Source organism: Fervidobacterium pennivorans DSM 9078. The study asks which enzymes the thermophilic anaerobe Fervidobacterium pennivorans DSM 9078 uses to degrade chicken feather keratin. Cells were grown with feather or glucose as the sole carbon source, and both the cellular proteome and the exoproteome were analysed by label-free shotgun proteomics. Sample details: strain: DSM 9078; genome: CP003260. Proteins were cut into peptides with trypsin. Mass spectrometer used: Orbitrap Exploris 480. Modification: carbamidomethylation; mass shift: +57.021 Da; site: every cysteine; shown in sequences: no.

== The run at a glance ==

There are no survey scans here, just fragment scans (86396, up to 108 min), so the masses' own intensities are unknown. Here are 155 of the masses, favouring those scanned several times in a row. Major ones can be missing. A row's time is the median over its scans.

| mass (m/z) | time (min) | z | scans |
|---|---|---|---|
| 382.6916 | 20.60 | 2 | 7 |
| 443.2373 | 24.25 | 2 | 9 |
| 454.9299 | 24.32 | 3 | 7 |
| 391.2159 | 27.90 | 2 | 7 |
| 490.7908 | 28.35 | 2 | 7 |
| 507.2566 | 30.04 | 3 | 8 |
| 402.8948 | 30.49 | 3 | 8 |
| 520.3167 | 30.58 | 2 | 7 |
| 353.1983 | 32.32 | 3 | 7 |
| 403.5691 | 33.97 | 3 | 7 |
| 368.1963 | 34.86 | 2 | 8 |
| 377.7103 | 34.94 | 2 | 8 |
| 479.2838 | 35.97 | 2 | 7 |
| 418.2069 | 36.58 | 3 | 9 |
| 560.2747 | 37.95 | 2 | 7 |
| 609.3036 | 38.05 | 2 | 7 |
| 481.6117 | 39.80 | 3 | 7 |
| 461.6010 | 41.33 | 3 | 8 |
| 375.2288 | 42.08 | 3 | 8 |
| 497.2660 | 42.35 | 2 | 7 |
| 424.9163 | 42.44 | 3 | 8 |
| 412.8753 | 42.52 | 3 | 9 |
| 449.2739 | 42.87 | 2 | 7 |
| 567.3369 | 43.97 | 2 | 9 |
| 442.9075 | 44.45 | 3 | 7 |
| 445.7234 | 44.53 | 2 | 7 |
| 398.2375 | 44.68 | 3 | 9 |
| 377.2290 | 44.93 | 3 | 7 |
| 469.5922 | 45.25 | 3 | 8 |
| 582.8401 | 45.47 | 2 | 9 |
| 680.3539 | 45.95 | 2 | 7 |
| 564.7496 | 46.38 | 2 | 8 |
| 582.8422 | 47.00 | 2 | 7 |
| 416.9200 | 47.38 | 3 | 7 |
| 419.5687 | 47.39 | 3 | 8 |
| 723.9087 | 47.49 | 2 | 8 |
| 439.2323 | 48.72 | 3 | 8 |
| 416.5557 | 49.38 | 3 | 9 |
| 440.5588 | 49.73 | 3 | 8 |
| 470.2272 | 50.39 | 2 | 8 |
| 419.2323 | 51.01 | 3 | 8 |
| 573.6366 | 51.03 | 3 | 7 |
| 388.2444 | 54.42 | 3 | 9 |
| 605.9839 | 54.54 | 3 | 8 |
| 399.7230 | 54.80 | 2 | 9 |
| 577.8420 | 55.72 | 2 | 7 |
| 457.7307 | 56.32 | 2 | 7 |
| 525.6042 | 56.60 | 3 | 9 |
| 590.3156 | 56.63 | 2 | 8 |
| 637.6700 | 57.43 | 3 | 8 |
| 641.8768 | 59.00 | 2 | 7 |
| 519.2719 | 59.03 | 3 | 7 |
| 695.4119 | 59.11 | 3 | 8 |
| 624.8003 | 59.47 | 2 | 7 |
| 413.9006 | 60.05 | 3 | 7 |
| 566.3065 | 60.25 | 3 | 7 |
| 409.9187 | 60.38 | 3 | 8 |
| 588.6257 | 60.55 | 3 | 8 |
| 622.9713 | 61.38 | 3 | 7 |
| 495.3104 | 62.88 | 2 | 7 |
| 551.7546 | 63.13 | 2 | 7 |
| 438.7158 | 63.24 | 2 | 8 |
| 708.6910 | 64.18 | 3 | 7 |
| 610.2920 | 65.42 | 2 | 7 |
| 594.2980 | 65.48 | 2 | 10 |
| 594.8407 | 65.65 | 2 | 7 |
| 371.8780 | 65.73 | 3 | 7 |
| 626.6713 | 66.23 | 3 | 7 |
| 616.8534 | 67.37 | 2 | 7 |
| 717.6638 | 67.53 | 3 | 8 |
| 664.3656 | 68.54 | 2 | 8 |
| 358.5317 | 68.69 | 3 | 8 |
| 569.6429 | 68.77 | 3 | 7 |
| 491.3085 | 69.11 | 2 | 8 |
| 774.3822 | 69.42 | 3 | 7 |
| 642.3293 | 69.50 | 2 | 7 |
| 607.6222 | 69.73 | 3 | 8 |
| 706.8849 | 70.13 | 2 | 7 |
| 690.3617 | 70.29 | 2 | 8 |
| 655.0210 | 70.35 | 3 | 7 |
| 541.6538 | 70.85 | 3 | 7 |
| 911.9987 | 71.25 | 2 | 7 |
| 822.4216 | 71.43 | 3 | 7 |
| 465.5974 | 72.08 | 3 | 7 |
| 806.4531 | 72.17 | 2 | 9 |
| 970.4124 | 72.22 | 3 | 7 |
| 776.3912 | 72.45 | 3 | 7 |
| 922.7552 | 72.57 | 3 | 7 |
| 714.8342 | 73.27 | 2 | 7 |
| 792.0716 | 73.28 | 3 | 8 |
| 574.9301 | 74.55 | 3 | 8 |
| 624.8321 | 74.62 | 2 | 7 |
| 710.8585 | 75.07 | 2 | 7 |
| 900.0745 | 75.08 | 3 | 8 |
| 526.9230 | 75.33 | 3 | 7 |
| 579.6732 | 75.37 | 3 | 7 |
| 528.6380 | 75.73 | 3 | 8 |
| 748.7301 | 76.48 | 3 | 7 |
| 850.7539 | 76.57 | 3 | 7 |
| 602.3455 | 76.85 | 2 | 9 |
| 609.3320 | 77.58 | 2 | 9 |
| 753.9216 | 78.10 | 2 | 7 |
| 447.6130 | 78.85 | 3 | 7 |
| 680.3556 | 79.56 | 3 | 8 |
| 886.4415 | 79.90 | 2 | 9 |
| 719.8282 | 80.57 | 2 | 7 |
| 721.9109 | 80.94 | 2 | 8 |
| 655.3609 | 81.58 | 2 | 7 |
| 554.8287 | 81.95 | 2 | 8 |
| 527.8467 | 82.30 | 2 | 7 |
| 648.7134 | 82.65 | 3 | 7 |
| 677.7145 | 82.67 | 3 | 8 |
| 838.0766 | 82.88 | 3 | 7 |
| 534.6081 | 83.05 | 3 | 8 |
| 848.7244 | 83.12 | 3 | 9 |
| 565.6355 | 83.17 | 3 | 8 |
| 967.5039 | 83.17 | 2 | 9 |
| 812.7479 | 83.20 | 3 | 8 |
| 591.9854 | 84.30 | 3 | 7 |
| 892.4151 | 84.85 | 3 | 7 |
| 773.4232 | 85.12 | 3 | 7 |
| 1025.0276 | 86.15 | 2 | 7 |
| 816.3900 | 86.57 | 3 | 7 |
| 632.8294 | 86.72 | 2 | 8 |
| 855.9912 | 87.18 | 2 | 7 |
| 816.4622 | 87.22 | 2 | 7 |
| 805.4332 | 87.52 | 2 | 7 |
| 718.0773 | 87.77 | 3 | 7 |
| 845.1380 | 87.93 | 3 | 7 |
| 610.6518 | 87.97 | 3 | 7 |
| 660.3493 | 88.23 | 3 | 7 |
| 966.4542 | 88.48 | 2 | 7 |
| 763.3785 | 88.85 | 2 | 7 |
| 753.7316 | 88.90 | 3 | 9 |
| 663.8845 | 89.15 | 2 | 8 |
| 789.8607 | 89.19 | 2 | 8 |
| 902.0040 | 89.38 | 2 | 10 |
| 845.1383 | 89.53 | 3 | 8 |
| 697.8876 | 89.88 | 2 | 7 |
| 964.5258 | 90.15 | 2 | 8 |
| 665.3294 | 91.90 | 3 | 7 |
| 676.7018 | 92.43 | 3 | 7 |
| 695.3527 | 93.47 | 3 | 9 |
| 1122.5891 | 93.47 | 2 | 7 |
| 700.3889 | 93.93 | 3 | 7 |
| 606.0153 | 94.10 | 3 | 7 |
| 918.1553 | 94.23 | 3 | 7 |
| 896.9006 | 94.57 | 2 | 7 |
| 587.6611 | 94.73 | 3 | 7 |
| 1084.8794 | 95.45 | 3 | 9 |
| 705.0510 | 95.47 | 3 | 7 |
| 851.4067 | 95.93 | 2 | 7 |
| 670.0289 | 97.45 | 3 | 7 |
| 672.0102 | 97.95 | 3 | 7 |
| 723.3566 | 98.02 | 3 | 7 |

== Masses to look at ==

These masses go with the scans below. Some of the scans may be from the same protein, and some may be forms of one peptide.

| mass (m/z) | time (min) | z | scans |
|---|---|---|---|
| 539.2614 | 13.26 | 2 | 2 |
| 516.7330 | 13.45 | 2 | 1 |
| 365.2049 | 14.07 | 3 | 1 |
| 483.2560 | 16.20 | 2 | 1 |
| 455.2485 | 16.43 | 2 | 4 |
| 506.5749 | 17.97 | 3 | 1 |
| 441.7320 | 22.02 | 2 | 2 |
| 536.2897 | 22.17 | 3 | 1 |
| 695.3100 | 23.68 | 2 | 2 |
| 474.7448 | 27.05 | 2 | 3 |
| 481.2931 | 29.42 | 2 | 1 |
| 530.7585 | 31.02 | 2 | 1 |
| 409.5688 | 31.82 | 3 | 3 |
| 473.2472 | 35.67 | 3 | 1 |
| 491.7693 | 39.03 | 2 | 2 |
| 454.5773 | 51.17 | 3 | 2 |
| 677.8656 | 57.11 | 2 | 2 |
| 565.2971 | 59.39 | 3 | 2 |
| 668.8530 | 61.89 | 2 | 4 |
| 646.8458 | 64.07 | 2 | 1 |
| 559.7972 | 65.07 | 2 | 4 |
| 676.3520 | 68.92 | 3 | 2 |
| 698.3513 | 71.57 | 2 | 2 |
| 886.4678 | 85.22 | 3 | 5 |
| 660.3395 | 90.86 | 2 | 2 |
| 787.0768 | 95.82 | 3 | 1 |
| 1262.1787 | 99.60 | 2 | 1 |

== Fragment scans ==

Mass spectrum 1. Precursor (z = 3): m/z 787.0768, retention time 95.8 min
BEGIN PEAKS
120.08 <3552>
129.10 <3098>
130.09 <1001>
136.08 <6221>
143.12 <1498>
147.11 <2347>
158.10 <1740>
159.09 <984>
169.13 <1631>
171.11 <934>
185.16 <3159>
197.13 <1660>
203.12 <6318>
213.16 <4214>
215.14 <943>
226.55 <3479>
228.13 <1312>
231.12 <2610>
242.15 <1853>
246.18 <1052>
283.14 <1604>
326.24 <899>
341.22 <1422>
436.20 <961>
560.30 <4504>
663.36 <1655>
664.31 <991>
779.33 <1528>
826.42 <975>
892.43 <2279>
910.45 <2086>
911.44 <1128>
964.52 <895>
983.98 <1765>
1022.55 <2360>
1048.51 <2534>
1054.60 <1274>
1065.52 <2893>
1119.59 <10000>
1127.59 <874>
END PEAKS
Best candidate: AVGIVANQPNYLAGVLDIDSSDK [secure, 99%]
Interpreted peaks: 129.10 y1-H2O; 130.09 y1-NH3; 136.08 imm Y; 143.12 a2; 147.11 y1; 171.11 b2; 228.13 b3; 242.15 internal-LAG; 341.22 b4; 436.20 y4; 664.31 y6; 892.43 y8; 964.52 b10; 1048.51 y10; 1127.59 b11
Likely interfering peptide: VIIQPPVYPPFFR, 2+, precursor 786.95. Ions: 213.16 b2; 326.24 b3; 663.36 y5; 826.42 y6; 1022.55 y8

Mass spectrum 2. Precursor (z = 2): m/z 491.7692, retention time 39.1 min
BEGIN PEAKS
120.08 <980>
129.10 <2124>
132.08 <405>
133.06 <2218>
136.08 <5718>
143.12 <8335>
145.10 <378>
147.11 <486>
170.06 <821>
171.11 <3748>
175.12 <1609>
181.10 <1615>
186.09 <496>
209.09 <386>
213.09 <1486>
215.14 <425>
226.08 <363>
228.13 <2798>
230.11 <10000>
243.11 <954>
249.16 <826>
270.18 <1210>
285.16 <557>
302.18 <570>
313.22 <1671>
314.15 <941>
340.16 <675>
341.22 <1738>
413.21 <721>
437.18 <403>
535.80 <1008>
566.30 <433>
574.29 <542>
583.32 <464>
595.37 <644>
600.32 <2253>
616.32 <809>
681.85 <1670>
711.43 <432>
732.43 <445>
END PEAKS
Relative to scan 1, this peptide measures about 1376.68 Da lighter. Recurring here: scan 1's b2, b3 and b4.
Best candidate: AVGIVANQPN [secure, 99%]
Interpreted peaks: 133.06 y1; 143.12 a2; 171.11 b2; 186.09 internal-AN; 213.09 y2-NH3; 228.13 b3; 230.11 y2; 243.11 internal-NQ; 270.18 internal-VGI; 285.16 internal-VAN; 313.22 a4; 314.15 internal-ANQ; 340.16 y3-H2O; 341.22 b4; 413.21 internal-VANQ

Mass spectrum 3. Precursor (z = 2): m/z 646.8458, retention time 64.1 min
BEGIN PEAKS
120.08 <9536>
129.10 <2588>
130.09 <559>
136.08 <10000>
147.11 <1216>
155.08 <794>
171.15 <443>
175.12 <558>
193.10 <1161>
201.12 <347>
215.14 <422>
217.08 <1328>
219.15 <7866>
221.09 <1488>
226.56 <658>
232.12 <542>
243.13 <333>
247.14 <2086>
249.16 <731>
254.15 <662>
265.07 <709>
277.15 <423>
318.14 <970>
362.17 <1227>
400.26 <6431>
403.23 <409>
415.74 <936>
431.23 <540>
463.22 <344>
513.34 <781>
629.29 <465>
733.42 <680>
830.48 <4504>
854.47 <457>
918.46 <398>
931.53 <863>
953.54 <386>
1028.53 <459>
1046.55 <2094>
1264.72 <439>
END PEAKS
Best candidate: FVDTPGYLPGVK [secure, 99%]
Interpreted peaks: 120.08 imm F; 129.10 y1-H2O; 130.09 y1-NH3; 136.08 imm Y; 147.11 y1; 155.08 internal-PG; 193.10 internal-GY-CO; 217.08 internal-DT; 219.15 a2; 221.09 internal-GY; 247.14 b2; 249.16 internal-YL-CO; 254.15 internal-PGV; 277.15 internal-YL; 318.14 internal-PGY; 362.17 b3; 400.26 y4; 415.74 y8^2; 431.23 internal-PGYL; 463.22 b4; 513.34 y5; 733.42 y7; 830.48 y8; 931.53 y9; 1028.53 y10-H2O; 1046.55 y10

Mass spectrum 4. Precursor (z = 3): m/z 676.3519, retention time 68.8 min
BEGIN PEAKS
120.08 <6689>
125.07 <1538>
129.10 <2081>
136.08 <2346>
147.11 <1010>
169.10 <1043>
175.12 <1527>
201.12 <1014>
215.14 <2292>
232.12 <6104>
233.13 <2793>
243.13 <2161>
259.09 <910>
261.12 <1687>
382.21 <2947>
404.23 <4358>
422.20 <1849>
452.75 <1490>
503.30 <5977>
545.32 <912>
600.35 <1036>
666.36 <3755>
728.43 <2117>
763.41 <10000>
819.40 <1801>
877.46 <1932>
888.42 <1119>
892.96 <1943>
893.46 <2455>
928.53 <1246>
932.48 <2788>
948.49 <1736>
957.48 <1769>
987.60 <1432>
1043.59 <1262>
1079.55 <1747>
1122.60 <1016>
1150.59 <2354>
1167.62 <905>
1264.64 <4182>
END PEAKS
Best candidate: IEEYRQLFANPYVAASR [secure, 99%]
Interpreted peaks: 120.08 imm F; 136.08 imm Y; 175.12 y1; 215.14 a2; 233.13 internal-PY-CO; 243.13 b2; 259.09 internal-EE; 261.12 internal-PY; 382.21 y7^2; 404.23 y4; 503.30 y5; 545.32 internal-RQLF; 666.36 y6; 763.41 y7; 819.40 b6; 877.46 y8; 892.96 y15^2; 893.46 y15^2+i; 932.48 b7; 948.49 y9; 957.48 y16^2; 1079.55 b8; 1122.60 a9; 1150.59 b9; 1264.64 b10

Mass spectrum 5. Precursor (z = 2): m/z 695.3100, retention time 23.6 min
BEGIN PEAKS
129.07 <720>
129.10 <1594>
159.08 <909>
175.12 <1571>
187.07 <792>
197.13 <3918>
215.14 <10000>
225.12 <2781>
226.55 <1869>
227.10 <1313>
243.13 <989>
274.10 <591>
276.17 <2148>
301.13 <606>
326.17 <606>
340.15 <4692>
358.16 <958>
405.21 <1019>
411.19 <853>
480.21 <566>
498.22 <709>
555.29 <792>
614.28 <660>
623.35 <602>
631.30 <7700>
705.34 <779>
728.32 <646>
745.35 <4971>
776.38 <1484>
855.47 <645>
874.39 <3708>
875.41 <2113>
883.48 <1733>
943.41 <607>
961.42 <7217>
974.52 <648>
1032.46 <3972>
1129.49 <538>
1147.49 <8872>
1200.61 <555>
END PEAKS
Best candidate: EIDASENPEETR [secure, 99%]
Interpreted peaks: 159.08 internal-AS; 175.12 y1; 187.07 internal-DA; 215.14 a2; 225.12 b2-H2O; 227.10 internal-PE; 243.13 b2; 274.10 internal-DAS; 276.17 y2; 340.15 b3-H2O; 358.16 b3; 405.21 y3; 411.19 b4-H2O; 498.22 b5-H2O; 614.28 y5-NH3; 631.30 y5; 728.32 y6-NH3; 745.35 y6; 874.39 y7; 943.41 y8-H2O; 961.42 y8; 1032.46 y9; 1147.49 y10

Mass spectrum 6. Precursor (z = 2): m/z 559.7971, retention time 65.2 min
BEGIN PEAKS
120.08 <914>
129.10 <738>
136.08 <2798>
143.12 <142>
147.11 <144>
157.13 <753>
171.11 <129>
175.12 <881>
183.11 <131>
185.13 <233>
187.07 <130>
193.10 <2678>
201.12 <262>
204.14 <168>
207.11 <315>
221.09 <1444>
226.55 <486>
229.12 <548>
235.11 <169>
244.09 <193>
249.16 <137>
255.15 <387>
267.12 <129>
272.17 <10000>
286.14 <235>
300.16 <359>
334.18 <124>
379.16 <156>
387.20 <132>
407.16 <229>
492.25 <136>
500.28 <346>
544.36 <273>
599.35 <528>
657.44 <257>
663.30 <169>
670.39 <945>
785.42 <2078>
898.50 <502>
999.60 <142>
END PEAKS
Best candidate: GYIDAVIDPR [secure, 99%]
Interpreted peaks: 136.08 imm Y; 143.12 internal-AV-CO; 171.11 internal-AV; 175.12 y1; 187.07 internal-DA; 193.10 a2; 201.12 internal-ID-CO; 221.09 b2; 229.12 internal-ID; 255.15 y2-NH3; 272.17 y2; 286.14 internal-DAV; 300.16 internal-IDA; 334.18 b3; 387.20 y3; 500.28 y4; 599.35 y5; 670.39 y6; 785.42 y7; 898.50 y8

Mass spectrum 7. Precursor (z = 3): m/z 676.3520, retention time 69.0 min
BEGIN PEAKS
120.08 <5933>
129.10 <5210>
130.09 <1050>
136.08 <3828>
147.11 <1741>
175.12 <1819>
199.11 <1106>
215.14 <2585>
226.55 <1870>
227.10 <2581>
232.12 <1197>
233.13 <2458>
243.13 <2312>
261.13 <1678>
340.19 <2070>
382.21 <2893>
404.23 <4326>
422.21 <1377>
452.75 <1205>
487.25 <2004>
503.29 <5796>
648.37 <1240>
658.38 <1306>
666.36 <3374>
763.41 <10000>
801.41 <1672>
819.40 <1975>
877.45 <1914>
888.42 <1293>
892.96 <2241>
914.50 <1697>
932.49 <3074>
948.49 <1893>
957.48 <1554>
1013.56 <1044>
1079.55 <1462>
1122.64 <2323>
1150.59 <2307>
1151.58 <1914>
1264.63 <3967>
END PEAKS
Same precursor as scan 4 and at about the same time. Shared peaks include scan 4's y5, y6, y7, y7^2, y8, y9, y15^2 and y16^2.
Best candidate: IEEYRQLFANPYVAASR [secure, 99%]
Interpreted peaks: 120.08 imm F; 136.08 imm Y; 175.12 y1; 215.14 a2; 233.13 internal-PY-CO; 243.13 b2; 261.13 internal-PY; 382.21 y7^2; 404.23 y4; 503.29 y5; 666.36 y6; 763.41 y7; 819.40 b6; 877.45 y8; 892.96 y15^2; 932.49 b7; 948.49 y9; 957.48 y16^2; 1079.55 b8; 1150.59 b9; 1264.63 b10

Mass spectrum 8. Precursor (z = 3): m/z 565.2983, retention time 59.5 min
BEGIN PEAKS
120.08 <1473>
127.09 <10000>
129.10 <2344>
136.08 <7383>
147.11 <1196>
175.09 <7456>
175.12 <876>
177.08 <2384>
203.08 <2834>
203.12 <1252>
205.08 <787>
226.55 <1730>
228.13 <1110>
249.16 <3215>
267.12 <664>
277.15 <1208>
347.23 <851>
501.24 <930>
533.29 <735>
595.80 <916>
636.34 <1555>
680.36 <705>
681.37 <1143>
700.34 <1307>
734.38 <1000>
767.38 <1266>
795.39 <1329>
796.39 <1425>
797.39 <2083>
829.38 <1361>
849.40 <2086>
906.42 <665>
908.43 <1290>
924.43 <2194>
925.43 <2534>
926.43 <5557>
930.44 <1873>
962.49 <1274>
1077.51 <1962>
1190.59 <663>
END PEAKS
Best candidate: YLAGVLDIDSSDKAAR [probable, 90%]
Interpreted peaks: 136.08 imm Y; 175.12 y1; 228.13 internal-AGV; 249.16 a2; 277.15 b2; 595.80 y11^2; 636.34 y12-H2O^2; 734.38 y7; 849.40 y8; 962.49 y9; 1077.51 y10; 1190.59 y11

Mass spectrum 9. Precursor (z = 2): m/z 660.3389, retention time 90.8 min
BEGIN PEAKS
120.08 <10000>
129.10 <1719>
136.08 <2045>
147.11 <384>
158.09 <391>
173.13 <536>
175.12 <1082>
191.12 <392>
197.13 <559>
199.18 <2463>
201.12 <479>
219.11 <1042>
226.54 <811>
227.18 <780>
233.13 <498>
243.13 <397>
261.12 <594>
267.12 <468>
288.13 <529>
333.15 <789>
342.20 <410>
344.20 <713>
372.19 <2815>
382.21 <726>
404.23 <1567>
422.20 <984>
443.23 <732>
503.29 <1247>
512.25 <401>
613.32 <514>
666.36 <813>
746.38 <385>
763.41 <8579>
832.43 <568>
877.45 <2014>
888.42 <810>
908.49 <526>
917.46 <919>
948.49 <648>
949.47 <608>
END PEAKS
Compared with scan 4, this peptide measures about 707.37 Da lighter. Recurring here: scan 4's y1, y4, y5, y6, y7, y7^2, y8 and y9. Moved by the same mass: scan 4's b8 to 372.19 (b3 here), b9 to 443.23 (b4 here).
Best candidate: (-17.03)-QLFANPYVAASR [secure, 99%]
Interpreted peaks: 120.08 imm F; 136.08 imm Y; 158.09 y1-NH3; 175.12 y1; 191.12 internal-FA-CO; 197.13 a2; 219.11 internal-FA; 233.13 internal-PY-CO; 261.12 internal-PY; 344.20 a3; 372.19 b3; 382.21 y7^2; 404.23 y4; 443.23 b4; 503.29 y5; 666.36 y6; 746.38 y7-NH3; 763.41 y7; 877.45 y8; 948.49 y9

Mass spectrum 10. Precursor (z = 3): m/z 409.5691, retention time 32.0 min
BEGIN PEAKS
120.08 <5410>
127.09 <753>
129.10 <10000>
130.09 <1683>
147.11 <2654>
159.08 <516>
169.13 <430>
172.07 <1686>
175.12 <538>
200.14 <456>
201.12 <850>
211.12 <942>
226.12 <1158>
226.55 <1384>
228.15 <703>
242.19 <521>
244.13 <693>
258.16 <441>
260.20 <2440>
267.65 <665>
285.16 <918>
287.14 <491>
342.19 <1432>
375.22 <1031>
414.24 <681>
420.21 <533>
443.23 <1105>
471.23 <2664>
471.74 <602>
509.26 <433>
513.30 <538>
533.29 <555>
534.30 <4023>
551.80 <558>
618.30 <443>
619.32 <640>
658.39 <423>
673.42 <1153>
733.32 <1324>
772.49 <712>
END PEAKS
Best candidate: not identified

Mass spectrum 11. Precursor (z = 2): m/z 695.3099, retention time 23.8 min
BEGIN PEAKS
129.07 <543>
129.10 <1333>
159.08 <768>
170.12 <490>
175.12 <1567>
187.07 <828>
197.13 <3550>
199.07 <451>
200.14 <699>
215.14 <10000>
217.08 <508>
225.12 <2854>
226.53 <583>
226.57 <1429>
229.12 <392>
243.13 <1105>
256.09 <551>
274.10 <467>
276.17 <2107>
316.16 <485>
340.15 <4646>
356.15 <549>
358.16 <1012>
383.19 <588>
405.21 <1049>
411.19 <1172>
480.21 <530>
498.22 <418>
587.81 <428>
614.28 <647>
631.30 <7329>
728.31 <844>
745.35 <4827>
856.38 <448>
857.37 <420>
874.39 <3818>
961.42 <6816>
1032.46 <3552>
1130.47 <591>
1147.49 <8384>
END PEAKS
The same precursor as scan 5 and at about the same time. Shared peaks include scan 5's y2, y3, y5, y6, y7, y8, y9 and y10.
Best candidate: EIDASENPEETR [secure, 99%]
Interpreted peaks: 159.08 internal-AS; 175.12 y1; 187.07 internal-DA; 199.07 internal-SE-H2O; 215.14 a2; 217.08 internal-SE; 225.12 b2-H2O; 229.12 internal-ID; 243.13 b2; 256.09 internal-DAS-H2O; 274.10 internal-DAS; 276.17 y2; 340.15 b3-H2O; 356.15 internal-PEE; 358.16 b3; 405.21 y3; 411.19 b4-H2O; 498.22 b5-H2O; 614.28 y5-NH3; 631.30 y5; 728.31 y6-NH3; 745.35 y6; 857.37 y7-NH3; 874.39 y7; 961.42 y8; 1032.46 y9; 1130.47 y10-NH3; 1147.49 y10

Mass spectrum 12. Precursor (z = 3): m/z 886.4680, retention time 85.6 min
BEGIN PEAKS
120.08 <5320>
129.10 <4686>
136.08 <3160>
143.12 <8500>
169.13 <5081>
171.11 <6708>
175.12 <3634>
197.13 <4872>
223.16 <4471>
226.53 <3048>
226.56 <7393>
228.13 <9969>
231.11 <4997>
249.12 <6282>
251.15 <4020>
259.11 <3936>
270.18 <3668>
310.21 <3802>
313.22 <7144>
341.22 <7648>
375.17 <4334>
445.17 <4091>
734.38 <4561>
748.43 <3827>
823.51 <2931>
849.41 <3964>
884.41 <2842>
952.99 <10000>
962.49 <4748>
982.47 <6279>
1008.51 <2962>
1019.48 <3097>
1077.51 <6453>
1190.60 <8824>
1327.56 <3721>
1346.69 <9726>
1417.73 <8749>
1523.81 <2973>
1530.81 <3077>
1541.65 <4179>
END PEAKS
Against scan 1, this peptide measures about 298.17 Da heavier. Shared peaks include scan 1's b2, b3 and b4. Shifted by that mass: that scan's y4 to 734.38 (y7 here), y6 to 962.49 (y9 here), y8 to 1190.60 (y11 here), y10 to 1346.69 (y13 here).
Best candidate: AVGIVANQPNYLAGVLDIDSSDKAAR [secure, 99%]
Interpreted peaks: 136.08 imm Y; 143.12 a2; 171.11 b2; 175.12 y1; 228.13 b3; 270.18 internal-VGI; 313.22 a4; 341.22 b4; 375.17 internal-PNY; 734.38 y7; 849.41 y8; 952.99 y18^2; 962.49 y9; 1077.51 y10; 1190.60 y11; 1346.69 y13; 1417.73 y14; 1530.81 y15

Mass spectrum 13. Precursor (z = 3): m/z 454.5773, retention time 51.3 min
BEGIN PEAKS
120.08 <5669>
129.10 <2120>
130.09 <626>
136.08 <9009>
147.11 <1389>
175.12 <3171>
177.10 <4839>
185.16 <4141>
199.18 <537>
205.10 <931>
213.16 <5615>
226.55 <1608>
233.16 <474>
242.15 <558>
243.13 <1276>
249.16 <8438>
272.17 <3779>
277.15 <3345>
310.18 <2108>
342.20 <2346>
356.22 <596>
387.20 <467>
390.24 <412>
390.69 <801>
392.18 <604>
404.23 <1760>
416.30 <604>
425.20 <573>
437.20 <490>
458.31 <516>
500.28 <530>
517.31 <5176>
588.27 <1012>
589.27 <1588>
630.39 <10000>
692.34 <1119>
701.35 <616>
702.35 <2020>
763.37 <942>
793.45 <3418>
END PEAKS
Relative to scan 6, this peptide measures about 243.13 Da heavier. The peaks in common include that scan's y1, y2, y3 and y4.
Best candidate: SRGYIDAVIDPR [probable, 90%]
Interpreted peaks: 136.08 imm Y; 175.12 y1; 272.17 y2; 387.20 y3; 500.28 y4; 692.34 b6; 763.37 b7

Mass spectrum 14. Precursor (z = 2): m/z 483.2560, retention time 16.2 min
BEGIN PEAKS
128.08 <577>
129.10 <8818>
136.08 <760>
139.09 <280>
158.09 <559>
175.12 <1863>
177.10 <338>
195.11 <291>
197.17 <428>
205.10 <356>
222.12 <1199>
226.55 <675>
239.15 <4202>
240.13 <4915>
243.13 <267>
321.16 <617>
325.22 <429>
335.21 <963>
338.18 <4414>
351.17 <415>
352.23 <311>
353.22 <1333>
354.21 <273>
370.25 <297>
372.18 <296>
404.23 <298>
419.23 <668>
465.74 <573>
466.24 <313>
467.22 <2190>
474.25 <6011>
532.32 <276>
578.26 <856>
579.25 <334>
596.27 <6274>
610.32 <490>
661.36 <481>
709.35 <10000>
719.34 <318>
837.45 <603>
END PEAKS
Best candidate: QKIEEYR [secure, 99%]
Interpreted peaks: 136.08 imm Y; 158.09 y1-NH3; 175.12 y1; 239.15 b2-H2O; 240.13 b2-NH3; 243.13 internal-IE; 321.16 y2-NH3; 338.18 y2; 352.23 b3-H2O; 353.22 b3-NH3; 370.25 b3; 372.18 internal-IEE; 419.23 y6^2; 467.22 y3; 474.25 precursor-H2O^2; 578.26 y4-H2O; 596.27 y4; 610.32 b5-H2O; 709.35 y5; 837.45 y6

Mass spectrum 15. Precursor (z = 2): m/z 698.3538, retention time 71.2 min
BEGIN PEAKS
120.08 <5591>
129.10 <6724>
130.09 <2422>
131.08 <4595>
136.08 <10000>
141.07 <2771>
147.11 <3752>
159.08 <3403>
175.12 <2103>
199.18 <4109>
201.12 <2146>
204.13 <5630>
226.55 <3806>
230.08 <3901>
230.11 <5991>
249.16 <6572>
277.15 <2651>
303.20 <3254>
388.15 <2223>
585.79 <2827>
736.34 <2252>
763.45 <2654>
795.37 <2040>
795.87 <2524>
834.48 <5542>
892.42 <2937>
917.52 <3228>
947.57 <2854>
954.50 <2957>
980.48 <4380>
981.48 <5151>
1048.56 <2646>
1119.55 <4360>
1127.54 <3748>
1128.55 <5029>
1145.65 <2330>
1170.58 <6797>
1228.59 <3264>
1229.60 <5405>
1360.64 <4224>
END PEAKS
Best candidate: YLAGVLDIDSSDK [favoured, 70%] / another sequence or form [outside chance, 30%]
Interpreted peaks: 129.10 y1-H2O; 130.09 y1-NH3; 136.08 imm Y; 147.11 y1; 249.16 a2; 277.15 b2; 892.42 y8; 1119.55 y11

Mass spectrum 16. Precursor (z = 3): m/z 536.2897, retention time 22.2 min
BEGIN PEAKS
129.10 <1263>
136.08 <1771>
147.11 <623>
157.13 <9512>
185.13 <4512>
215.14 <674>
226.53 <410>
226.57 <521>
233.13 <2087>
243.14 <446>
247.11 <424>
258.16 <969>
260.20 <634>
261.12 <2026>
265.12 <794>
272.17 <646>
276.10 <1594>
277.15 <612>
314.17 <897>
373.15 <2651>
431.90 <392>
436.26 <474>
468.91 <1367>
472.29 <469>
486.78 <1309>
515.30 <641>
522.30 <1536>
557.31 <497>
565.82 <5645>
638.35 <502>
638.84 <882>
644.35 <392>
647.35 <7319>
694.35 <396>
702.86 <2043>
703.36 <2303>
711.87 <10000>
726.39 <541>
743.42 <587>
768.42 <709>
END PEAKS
Best candidate: ALEYSATKVESRPR [secure, 99%]
Interpreted peaks: 136.08 imm Y; 157.13 a2; 185.13 b2; 215.14 internal-LE-CO; 243.14 internal-LE; 258.16 y4^2; 272.17 y2; 314.17 b3; 431.90 y11^3; 436.26 y7^2; 486.78 y8^2; 515.30 y4; 522.30 y9^2; 557.31 y10-NH3^2; 565.82 y10^2; 638.35 y11-H2O^2; 638.84 y11-NH3^2; 644.35 y5; 647.35 y11^2; 702.86 y12-H2O^2; 703.36 y12-H2O^2+i; 711.87 y12^2; 726.39 y6-NH3; 743.42 y6; 768.42 y13^2

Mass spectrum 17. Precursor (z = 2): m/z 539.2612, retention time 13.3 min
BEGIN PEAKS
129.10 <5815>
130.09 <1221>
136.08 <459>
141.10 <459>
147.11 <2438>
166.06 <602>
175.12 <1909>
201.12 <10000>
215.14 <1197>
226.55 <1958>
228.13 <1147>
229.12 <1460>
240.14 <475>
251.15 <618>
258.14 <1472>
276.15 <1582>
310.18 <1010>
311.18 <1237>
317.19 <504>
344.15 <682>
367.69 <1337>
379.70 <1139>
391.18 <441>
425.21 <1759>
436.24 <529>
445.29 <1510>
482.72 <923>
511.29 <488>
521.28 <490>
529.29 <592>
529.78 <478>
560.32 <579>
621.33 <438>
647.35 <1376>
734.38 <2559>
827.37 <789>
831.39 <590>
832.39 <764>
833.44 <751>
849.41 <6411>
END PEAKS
Relative to scan 8, the neutral mass is about 616.37 Da lighter. Shared peaks include scan 8's y1, y7 and y8.
Best candidate: DIDSSDKAAR [secure, 99%]
Interpreted peaks: 175.12 y1; 201.12 a2; 229.12 b2; 317.19 y3; 344.15 b3; 367.69 y7^2; 425.21 y8^2; 445.29 y4; 560.32 y5; 647.35 y6; 734.38 y7; 831.39 y8-H2O; 849.41 y8

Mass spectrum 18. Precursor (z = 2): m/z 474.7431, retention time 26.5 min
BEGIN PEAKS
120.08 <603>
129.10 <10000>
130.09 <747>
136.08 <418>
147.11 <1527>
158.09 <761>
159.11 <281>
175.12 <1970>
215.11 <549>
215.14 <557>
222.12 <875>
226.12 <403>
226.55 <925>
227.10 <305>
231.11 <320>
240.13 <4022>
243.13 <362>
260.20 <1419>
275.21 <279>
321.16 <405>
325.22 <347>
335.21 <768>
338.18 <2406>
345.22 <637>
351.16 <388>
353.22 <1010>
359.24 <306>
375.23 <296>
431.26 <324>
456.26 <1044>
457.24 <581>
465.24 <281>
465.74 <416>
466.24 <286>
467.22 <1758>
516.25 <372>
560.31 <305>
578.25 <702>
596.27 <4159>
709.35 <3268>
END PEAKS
Against scan 14, the neutral mass is about 17.03 Da lighter. Shared peaks include scan 14's y1, y2, y3, y4 and y5. Moved by the same mass: scan 14's b3 to 353.22.
Best candidate: (-17.03)-QKIEEYR [secure, 99%]
Interpreted peaks: 136.08 imm Y; 158.09 y1-NH3; 175.12 y1; 215.14 internal-IE-CO; 222.12 b2-H2O; 240.13 b2; 243.13 internal-IE; 321.16 y2-NH3; 325.22 a3; 335.21 b3-H2O; 338.18 y2; 353.22 b3; 465.74 precursor-H2O^2; 467.22 y3; 578.25 y4-H2O; 596.27 y4; 709.35 y5

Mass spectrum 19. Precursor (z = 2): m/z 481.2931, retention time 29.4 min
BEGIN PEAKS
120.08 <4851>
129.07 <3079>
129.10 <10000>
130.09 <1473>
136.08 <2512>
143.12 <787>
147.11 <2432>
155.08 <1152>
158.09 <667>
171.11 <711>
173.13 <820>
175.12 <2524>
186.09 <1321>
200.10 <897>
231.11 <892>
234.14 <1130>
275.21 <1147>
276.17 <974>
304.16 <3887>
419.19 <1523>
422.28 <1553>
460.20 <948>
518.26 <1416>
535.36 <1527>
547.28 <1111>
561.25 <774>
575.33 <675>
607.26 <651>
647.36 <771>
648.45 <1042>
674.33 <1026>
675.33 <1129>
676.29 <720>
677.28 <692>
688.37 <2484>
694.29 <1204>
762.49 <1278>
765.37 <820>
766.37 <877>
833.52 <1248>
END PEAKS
Best candidate: GAANIIFKK [secure, 99%]
Interpreted peaks: 120.08 imm F; 129.07 b2; 129.10 y1-H2O; 130.09 y1-NH3; 147.11 y1; 200.10 b3; 275.21 y2; 422.28 y3; 535.36 y4; 648.45 y5; 762.49 y6; 833.52 y7

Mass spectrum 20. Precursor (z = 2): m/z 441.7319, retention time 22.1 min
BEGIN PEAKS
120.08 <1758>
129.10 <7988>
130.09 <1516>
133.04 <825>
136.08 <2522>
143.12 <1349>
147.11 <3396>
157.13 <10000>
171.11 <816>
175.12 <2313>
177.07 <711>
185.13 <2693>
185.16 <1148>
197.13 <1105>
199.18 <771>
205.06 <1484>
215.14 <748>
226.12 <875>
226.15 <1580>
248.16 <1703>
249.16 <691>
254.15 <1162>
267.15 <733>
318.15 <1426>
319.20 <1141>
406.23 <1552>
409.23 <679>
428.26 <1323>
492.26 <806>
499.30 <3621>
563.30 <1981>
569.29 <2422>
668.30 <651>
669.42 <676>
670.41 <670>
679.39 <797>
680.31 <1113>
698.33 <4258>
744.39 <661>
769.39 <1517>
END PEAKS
Best candidate: ALEYSATK [secure, 99%]
Interpreted peaks: 129.10 y1-H2O; 130.09 y1-NH3; 136.08 imm Y; 147.11 y1; 157.13 a2; 185.13 b2; 248.16 y2; 319.20 y3; 406.23 y4; 569.29 y5; 698.33 y6

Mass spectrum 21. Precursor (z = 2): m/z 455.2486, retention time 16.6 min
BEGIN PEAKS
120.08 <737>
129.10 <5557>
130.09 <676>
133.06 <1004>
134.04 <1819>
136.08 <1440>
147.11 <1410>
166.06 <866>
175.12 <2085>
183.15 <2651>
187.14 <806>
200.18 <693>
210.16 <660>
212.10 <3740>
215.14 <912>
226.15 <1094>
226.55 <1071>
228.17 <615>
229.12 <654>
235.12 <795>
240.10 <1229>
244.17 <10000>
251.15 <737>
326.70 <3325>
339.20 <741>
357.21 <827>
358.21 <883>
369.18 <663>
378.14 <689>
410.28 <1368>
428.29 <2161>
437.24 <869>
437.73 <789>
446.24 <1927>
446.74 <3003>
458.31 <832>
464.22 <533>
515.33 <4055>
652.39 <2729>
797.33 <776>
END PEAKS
Best candidate: QEHGGIIR [secure, 99%]
Interpreted peaks: 175.12 y1; 240.10 b2-H2O; 326.70 y6^2; 378.14 b3-NH3; 446.24 precursor-H2O^2; 446.74 precursor-NH3^2; 458.31 y4; 515.33 y5; 652.39 y6

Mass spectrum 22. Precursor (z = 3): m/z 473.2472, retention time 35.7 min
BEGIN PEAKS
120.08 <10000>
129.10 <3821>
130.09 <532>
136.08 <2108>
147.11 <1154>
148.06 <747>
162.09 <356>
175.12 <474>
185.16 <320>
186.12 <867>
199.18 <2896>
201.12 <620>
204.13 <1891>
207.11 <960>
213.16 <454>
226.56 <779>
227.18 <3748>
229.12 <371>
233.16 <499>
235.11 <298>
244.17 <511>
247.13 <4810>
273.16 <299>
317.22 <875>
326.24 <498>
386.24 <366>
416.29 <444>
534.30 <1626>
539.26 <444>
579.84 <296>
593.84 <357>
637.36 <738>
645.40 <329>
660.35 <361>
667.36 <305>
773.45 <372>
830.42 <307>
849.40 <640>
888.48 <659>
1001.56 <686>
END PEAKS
Best candidate: AGVLDIDSSDKAAR [uncertain, 50%] / another sequence or form [uncertain, 50%]
Interpreted peaks: 175.12 y1; 539.26 y10^2; 849.40 y8

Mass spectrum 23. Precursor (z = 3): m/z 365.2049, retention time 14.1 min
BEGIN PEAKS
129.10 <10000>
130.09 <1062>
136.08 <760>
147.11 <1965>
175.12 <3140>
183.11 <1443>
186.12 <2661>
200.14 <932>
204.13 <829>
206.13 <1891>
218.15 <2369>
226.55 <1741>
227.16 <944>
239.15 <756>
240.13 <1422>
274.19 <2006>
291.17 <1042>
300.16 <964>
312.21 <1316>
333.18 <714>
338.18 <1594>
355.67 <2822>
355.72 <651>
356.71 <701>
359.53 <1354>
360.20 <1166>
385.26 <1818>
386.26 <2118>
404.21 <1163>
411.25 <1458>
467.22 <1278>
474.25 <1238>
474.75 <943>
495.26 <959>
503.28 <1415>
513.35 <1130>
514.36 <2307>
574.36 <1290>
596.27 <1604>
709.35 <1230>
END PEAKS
Relative to scan 14, the neutral mass is about 128.10 Da heavier. The peaks in common include that scan's y1, y2, y3, y4 and y5.
Best candidate: KQKIEEYR [secure, 99%]
Interpreted peaks: 136.08 imm Y; 175.12 y1; 239.15 b2-H2O; 240.13 b2-NH3; 338.18 y2; 359.53 precursor-NH3^3; 385.26 b3; 467.22 y3; 474.25 y7-H2O^2; 474.75 y7-NH3^2; 596.27 y4; 709.35 y5

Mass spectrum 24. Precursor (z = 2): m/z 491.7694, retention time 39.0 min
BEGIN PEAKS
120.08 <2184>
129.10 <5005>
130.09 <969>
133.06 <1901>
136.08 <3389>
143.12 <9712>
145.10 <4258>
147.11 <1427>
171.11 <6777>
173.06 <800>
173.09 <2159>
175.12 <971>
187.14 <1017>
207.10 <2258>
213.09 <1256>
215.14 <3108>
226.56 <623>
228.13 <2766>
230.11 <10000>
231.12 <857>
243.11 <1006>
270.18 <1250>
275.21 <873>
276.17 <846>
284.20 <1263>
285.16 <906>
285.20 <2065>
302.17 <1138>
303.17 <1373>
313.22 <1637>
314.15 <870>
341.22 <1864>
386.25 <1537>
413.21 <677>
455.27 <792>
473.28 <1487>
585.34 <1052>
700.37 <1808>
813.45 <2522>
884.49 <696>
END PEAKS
Same precursor as scan 2 and at about the same time. Recurring here: that scan's b2, b3, b4, y1 and y2.
Best candidate: AVGIVANQPN [secure, 99%]
Interpreted peaks: 133.06 y1; 143.12 a2; 171.11 b2; 213.09 y2-NH3; 228.13 b3; 230.11 y2; 231.12 y2+i; 270.18 internal-VGI; 284.20 internal-IVA; 313.22 a4; 314.15 internal-ANQ; 341.22 b4

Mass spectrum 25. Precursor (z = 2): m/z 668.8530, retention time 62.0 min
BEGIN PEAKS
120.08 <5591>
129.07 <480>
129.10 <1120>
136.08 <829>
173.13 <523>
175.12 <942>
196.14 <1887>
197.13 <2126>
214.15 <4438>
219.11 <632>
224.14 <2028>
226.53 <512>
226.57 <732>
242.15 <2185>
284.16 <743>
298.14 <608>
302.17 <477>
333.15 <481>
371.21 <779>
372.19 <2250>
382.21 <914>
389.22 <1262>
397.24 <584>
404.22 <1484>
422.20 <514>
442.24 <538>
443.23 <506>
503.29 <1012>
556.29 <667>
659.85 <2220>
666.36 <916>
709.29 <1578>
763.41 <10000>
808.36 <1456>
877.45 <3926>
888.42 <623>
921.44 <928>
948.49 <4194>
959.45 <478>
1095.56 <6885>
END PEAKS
Compared with scan 9, this peptide measures about 17.03 Da heavier. Recurring here: scan 9's y1, y4, y5, y6, y7, y7^2, y8 and y9. Moved by the same mass: scan 9's b3 to 389.22.
Best candidate: QLFANPYVAASR [secure, 99%]
Interpreted peaks: 120.08 imm F; 136.08 imm Y; 175.12 y1; 214.15 a2; 219.11 internal-FA; 224.14 b2-H2O; 242.15 b2; 371.21 b3-H2O; 372.19 b3-NH3; 382.21 y7^2; 389.22 b3; 404.22 y4; 442.24 b4-H2O; 443.23 b4-NH3; 503.29 y5; 556.29 b5-H2O; 659.85 precursor-H2O^2; 666.36 y6; 763.41 y7; 877.45 y8; 948.49 y9; 1095.56 y10

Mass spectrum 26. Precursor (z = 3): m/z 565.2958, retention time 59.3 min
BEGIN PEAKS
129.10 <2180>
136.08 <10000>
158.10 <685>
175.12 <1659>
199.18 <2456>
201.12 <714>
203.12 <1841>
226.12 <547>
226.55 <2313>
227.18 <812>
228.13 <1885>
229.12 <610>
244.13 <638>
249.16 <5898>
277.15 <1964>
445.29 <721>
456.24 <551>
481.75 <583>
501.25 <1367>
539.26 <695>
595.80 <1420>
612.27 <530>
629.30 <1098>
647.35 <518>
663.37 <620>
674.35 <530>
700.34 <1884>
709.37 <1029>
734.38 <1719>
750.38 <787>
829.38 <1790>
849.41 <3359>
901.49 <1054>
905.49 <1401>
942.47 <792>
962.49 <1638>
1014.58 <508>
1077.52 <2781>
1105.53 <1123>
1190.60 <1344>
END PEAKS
The same precursor as scan 8 and at about the same time. Shared peaks include scan 8's b2, y1, y7, y8, y9, y10, y11 and y11^2.
Best candidate: YLAGVLDIDSSDKAAR [secure, 99%]
Interpreted peaks: 136.08 imm Y; 175.12 y1; 201.12 internal-LD-CO; 228.13 internal-AGV; 229.12 internal-LD; 244.13 internal-DK; 249.16 a2; 277.15 b2; 445.29 y4; 481.75 y9^2; 539.26 y10^2; 595.80 y11^2; 647.35 y6; 709.37 y14^2; 734.38 y7; 849.41 y8; 962.49 y9; 1077.52 y10; 1190.60 y11

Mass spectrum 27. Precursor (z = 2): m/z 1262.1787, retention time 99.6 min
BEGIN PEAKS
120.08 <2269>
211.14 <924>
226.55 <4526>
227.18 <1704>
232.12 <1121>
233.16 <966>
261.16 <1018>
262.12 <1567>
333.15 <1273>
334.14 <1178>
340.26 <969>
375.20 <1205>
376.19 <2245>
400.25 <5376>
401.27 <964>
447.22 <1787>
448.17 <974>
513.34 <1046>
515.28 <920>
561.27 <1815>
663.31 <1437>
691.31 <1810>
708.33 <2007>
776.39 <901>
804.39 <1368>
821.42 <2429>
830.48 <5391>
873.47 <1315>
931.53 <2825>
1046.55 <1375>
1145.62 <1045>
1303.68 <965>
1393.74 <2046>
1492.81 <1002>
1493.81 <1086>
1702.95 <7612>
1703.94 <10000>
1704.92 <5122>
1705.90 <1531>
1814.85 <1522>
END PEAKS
Compared with scan 3, the neutral mass is about 1230.67 Da heavier. Shared peaks include that scan's y4, y5, y8, y9 and y10.
Best candidate: FLDAFNIPIVTFVDTPGYLPGVK [secure, 99%]
Interpreted peaks: 120.08 imm F; 211.14 internal-IP; 233.16 a2; 261.16 b2; 262.12 internal-FN; 333.15 internal-AFN; 334.14 internal-DAF; 375.20 internal-FNI; 376.19 b3; 400.25 y4; 447.22 b4; 513.34 y5; 691.31 b6-NH3; 708.33 b6; 804.39 b7-NH3; 821.42 b7; 830.48 y8; 931.53 y9; 1046.55 y10; 1145.62 y11; 1393.74 y13; 1492.81 y14; 1493.81 y14+i; 1702.95 y16

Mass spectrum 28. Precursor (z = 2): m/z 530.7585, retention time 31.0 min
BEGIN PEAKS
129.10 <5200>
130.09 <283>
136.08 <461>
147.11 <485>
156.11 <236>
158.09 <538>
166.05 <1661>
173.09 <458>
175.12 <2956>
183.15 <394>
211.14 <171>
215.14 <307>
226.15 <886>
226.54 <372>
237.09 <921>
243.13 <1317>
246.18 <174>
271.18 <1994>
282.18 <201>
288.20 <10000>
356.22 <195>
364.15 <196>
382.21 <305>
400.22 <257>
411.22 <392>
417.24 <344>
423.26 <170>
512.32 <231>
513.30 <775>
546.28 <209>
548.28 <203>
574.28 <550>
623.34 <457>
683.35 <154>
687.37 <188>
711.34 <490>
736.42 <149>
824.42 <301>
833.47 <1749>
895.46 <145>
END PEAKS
Best candidate: KAYGGAYIAM(+15.99) [favoured, 65%] / another sequence or form [outside chance, 35%]
Interpreted peaks: 136.08 imm Y; 166.05 y1; 173.09 y2-CH4SO; 237.09 y2; 548.28 b6; 711.34 b7; 824.42 b8; 895.46 b9

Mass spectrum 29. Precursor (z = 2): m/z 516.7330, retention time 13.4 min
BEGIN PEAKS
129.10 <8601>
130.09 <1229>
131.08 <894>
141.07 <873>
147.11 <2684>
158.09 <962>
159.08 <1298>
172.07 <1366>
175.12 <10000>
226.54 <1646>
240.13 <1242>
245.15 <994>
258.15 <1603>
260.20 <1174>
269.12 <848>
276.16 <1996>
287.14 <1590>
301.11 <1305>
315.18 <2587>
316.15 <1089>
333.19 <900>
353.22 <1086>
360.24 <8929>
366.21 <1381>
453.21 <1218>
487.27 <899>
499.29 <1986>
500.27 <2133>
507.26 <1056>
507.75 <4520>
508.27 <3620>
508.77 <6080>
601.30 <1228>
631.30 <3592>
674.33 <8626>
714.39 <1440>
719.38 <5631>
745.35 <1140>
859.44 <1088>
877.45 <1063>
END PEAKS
Against scan 11, the neutral mass is about 357.15 Da lighter. Shared peaks include that scan's y1, y5 and y6.
Best candidate: ASENPEETR [secure, 98%]
Interpreted peaks: 131.08 a2; 141.07 b2-H2O; 158.09 y1-NH3; 159.08 b2; 175.12 y1; 316.15 y5^2; 631.30 y5; 745.35 y6

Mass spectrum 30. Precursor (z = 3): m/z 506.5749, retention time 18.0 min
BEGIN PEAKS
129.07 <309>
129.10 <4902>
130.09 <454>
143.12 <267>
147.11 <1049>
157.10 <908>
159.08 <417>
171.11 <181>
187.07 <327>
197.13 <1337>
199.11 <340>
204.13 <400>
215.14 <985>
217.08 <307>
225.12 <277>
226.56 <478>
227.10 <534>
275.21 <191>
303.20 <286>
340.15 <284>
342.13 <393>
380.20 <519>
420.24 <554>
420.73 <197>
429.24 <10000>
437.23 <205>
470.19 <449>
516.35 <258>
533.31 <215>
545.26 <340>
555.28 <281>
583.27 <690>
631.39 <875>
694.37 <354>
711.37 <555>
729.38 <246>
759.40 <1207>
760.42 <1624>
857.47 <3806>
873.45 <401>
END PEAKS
Relative to scan 5, this peptide measures about 128.10 Da heavier. Shifted by that mass: scan 5's y3 to 533.31 (y4 here), y5 to 759.40 (y6 here), y6 to 873.45 (y7 here).
Best candidate: EIDASENPEETRK [probable, 90%]
Interpreted peaks: 129.10 y1-H2O; 130.09 y1-NH3; 147.11 y1; 215.14 a2; 225.12 b2-H2O; 340.15 b3-H2O; 380.20 y6^2; 437.23 y7^2; 533.31 y4; 545.26 y9^2; 759.40 y6; 873.45 y7

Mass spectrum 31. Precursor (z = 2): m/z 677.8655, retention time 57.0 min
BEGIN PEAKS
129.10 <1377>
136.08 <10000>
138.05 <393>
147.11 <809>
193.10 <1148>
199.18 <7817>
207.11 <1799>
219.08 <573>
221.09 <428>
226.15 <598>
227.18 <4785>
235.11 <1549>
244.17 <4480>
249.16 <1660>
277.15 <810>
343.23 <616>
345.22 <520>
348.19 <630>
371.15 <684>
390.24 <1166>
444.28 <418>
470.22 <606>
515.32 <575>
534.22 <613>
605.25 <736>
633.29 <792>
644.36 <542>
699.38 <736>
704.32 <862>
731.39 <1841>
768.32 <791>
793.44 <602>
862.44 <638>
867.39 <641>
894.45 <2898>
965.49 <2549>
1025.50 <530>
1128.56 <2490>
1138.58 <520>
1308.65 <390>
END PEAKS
Best candidate: LLYAYSEATVPK [secure, 99%]
Interpreted peaks: 129.10 y1-H2O; 136.08 imm Y; 147.11 y1; 199.18 a2; 207.11 internal-YA-CO; 226.15 y2-H2O; 227.18 b2; 235.11 internal-YA; 244.17 y2; 249.16 internal-LY-CO; 277.15 internal-LY; 343.23 y3; 348.19 internal-LYA; 390.24 b3; 444.28 y4; 515.32 y5; 644.36 y6; 731.39 y7; 894.45 y8; 965.49 y9; 1128.56 y10
Likely interfering peptide: AM(+15.99)LYYPQELGR, 2+, precursor 678.83. Ions: 219.08 b2; 699.38 y6; 862.44 y7; 1025.50 y8; 1138.58 y9

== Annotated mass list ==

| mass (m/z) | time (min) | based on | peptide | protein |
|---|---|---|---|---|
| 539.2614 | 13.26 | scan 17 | DIDSSDKAAR | Acetyl-CoA carboxylase, carboxyltransferase component (Subunits alpha and beta) (H9UDU2) |
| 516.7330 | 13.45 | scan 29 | ASENPEETR | Acetyl-CoA carboxylase, carboxyltransferase component (Subunits alpha and beta) (H9UDU2) |
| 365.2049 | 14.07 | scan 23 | KQKIEEYR | Acetyl-CoA carboxylase, carboxyltransferase component (Subunits alpha and beta) (H9UDU2) |
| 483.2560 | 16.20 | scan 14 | QKIEEYR | Acetyl-CoA carboxylase, carboxyltransferase component (Subunits alpha and beta) (H9UDU2) |
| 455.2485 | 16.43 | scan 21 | QEHGGIIR | Acetyl-CoA carboxylase, carboxyltransferase component (Subunits alpha and beta) (H9UDU2) |
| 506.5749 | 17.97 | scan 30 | EIDASENPEETRK | Acetyl-CoA carboxylase, carboxyltransferase component (Subunits alpha and beta) (H9UDU2) |
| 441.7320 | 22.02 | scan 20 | ALEYSATK | Acetyl-CoA carboxylase, carboxyltransferase component (Subunits alpha and beta) (H9UDU2) |
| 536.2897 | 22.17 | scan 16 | ALEYSATKVESRPR | Acetyl-CoA carboxylase, carboxyltransferase component (Subunits alpha and beta) (H9UDU2) |
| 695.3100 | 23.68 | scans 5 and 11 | EIDASENPEETR | Acetyl-CoA carboxylase, carboxyltransferase component (Subunits alpha and beta) (H9UDU2) |
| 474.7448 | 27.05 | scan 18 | (-17.03)-QKIEEYR | Acetyl-CoA carboxylase, carboxyltransferase component (Subunits alpha and beta) (H9UDU2) |
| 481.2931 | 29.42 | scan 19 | GAANIIFKK | Acetyl-CoA carboxylase, carboxyltransferase component (Subunits alpha and beta) (H9UDU2) |
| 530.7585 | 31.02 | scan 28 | KAYGGAYIAM(+15.99) (uncertain) | Acetyl-CoA carboxylase, carboxyltransferase component (Subunits alpha and beta) (H9UDU2), if the peptide is right |
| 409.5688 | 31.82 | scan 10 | not assigned | - |
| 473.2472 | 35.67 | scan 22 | AGVLDIDSSDKAAR (uncertain) | Acetyl-CoA carboxylase, carboxyltransferase component (Subunits alpha and beta) (H9UDU2), if the peptide is right |
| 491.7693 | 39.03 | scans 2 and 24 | AVGIVANQPN | Acetyl-CoA carboxylase, carboxyltransferase component (Subunits alpha and beta) (H9UDU2) |
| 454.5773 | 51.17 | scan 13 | SRGYIDAVIDPR | Acetyl-CoA carboxylase, carboxyltransferase component (Subunits alpha and beta) (H9UDU2) |
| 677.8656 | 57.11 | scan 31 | LLYAYSEATVPK | Acetyl-CoA carboxylase, carboxyltransferase component (Subunits alpha and beta) (H9UDU2) |
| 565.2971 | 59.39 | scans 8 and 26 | YLAGVLDIDSSDKAAR | Acetyl-CoA carboxylase, carboxyltransferase component (Subunits alpha and beta) (H9UDU2) |
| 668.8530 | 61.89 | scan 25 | QLFANPYVAASR | Acetyl-CoA carboxylase, carboxyltransferase component (Subunits alpha and beta) (H9UDU2) |
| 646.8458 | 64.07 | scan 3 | FVDTPGYLPGVK | Acetyl-CoA carboxylase, carboxyltransferase component (Subunits alpha and beta) (H9UDU2) |
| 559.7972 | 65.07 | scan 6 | GYIDAVIDPR | Acetyl-CoA carboxylase, carboxyltransferase component (Subunits alpha and beta) (H9UDU2) |
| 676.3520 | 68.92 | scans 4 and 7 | IEEYRQLFANPYVAASR | Acetyl-CoA carboxylase, carboxyltransferase component (Subunits alpha and beta) (H9UDU2) |
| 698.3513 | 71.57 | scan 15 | YLAGVLDIDSSDK (uncertain) | Acetyl-CoA carboxylase, carboxyltransferase component (Subunits alpha and beta) (H9UDU2), if the peptide is right |
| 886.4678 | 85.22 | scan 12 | AVGIVANQPNYLAGVLDIDSSDKAAR | Acetyl-CoA carboxylase, carboxyltransferase component (Subunits alpha and beta) (H9UDU2) |
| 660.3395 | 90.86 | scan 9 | (-17.03)-QLFANPYVAASR | Acetyl-CoA carboxylase, carboxyltransferase component (Subunits alpha and beta) (H9UDU2) |
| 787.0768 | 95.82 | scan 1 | AVGIVANQPNYLAGVLDIDSSDK | Acetyl-CoA carboxylase, carboxyltransferase component (Subunits alpha and beta) (H9UDU2) |
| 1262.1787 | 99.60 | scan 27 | FLDAFNIPIVTFVDTPGYLPGVK | Acetyl-CoA carboxylase, carboxyltransferase component (Subunits alpha and beta) (H9UDU2) |

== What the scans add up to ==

- Scans 1, 2, 3, 4, 5, 6, 7, 8, 9, 11, 12, 13, 14, 16, 17, 18, 19, 20, 21, 23, 24, 25, 26, 27, 29, 30 and 31: 21 peptides of Acetyl-CoA carboxylase, carboxyltransferase component (Subunits alpha and beta) (Ferpe_1626, H9UDU2). These scans cover residues 318-343, 347-377, 382-393, 434-484 and 493-506 of its 514 residues. Scans 15, 22 and 28 may belong here too.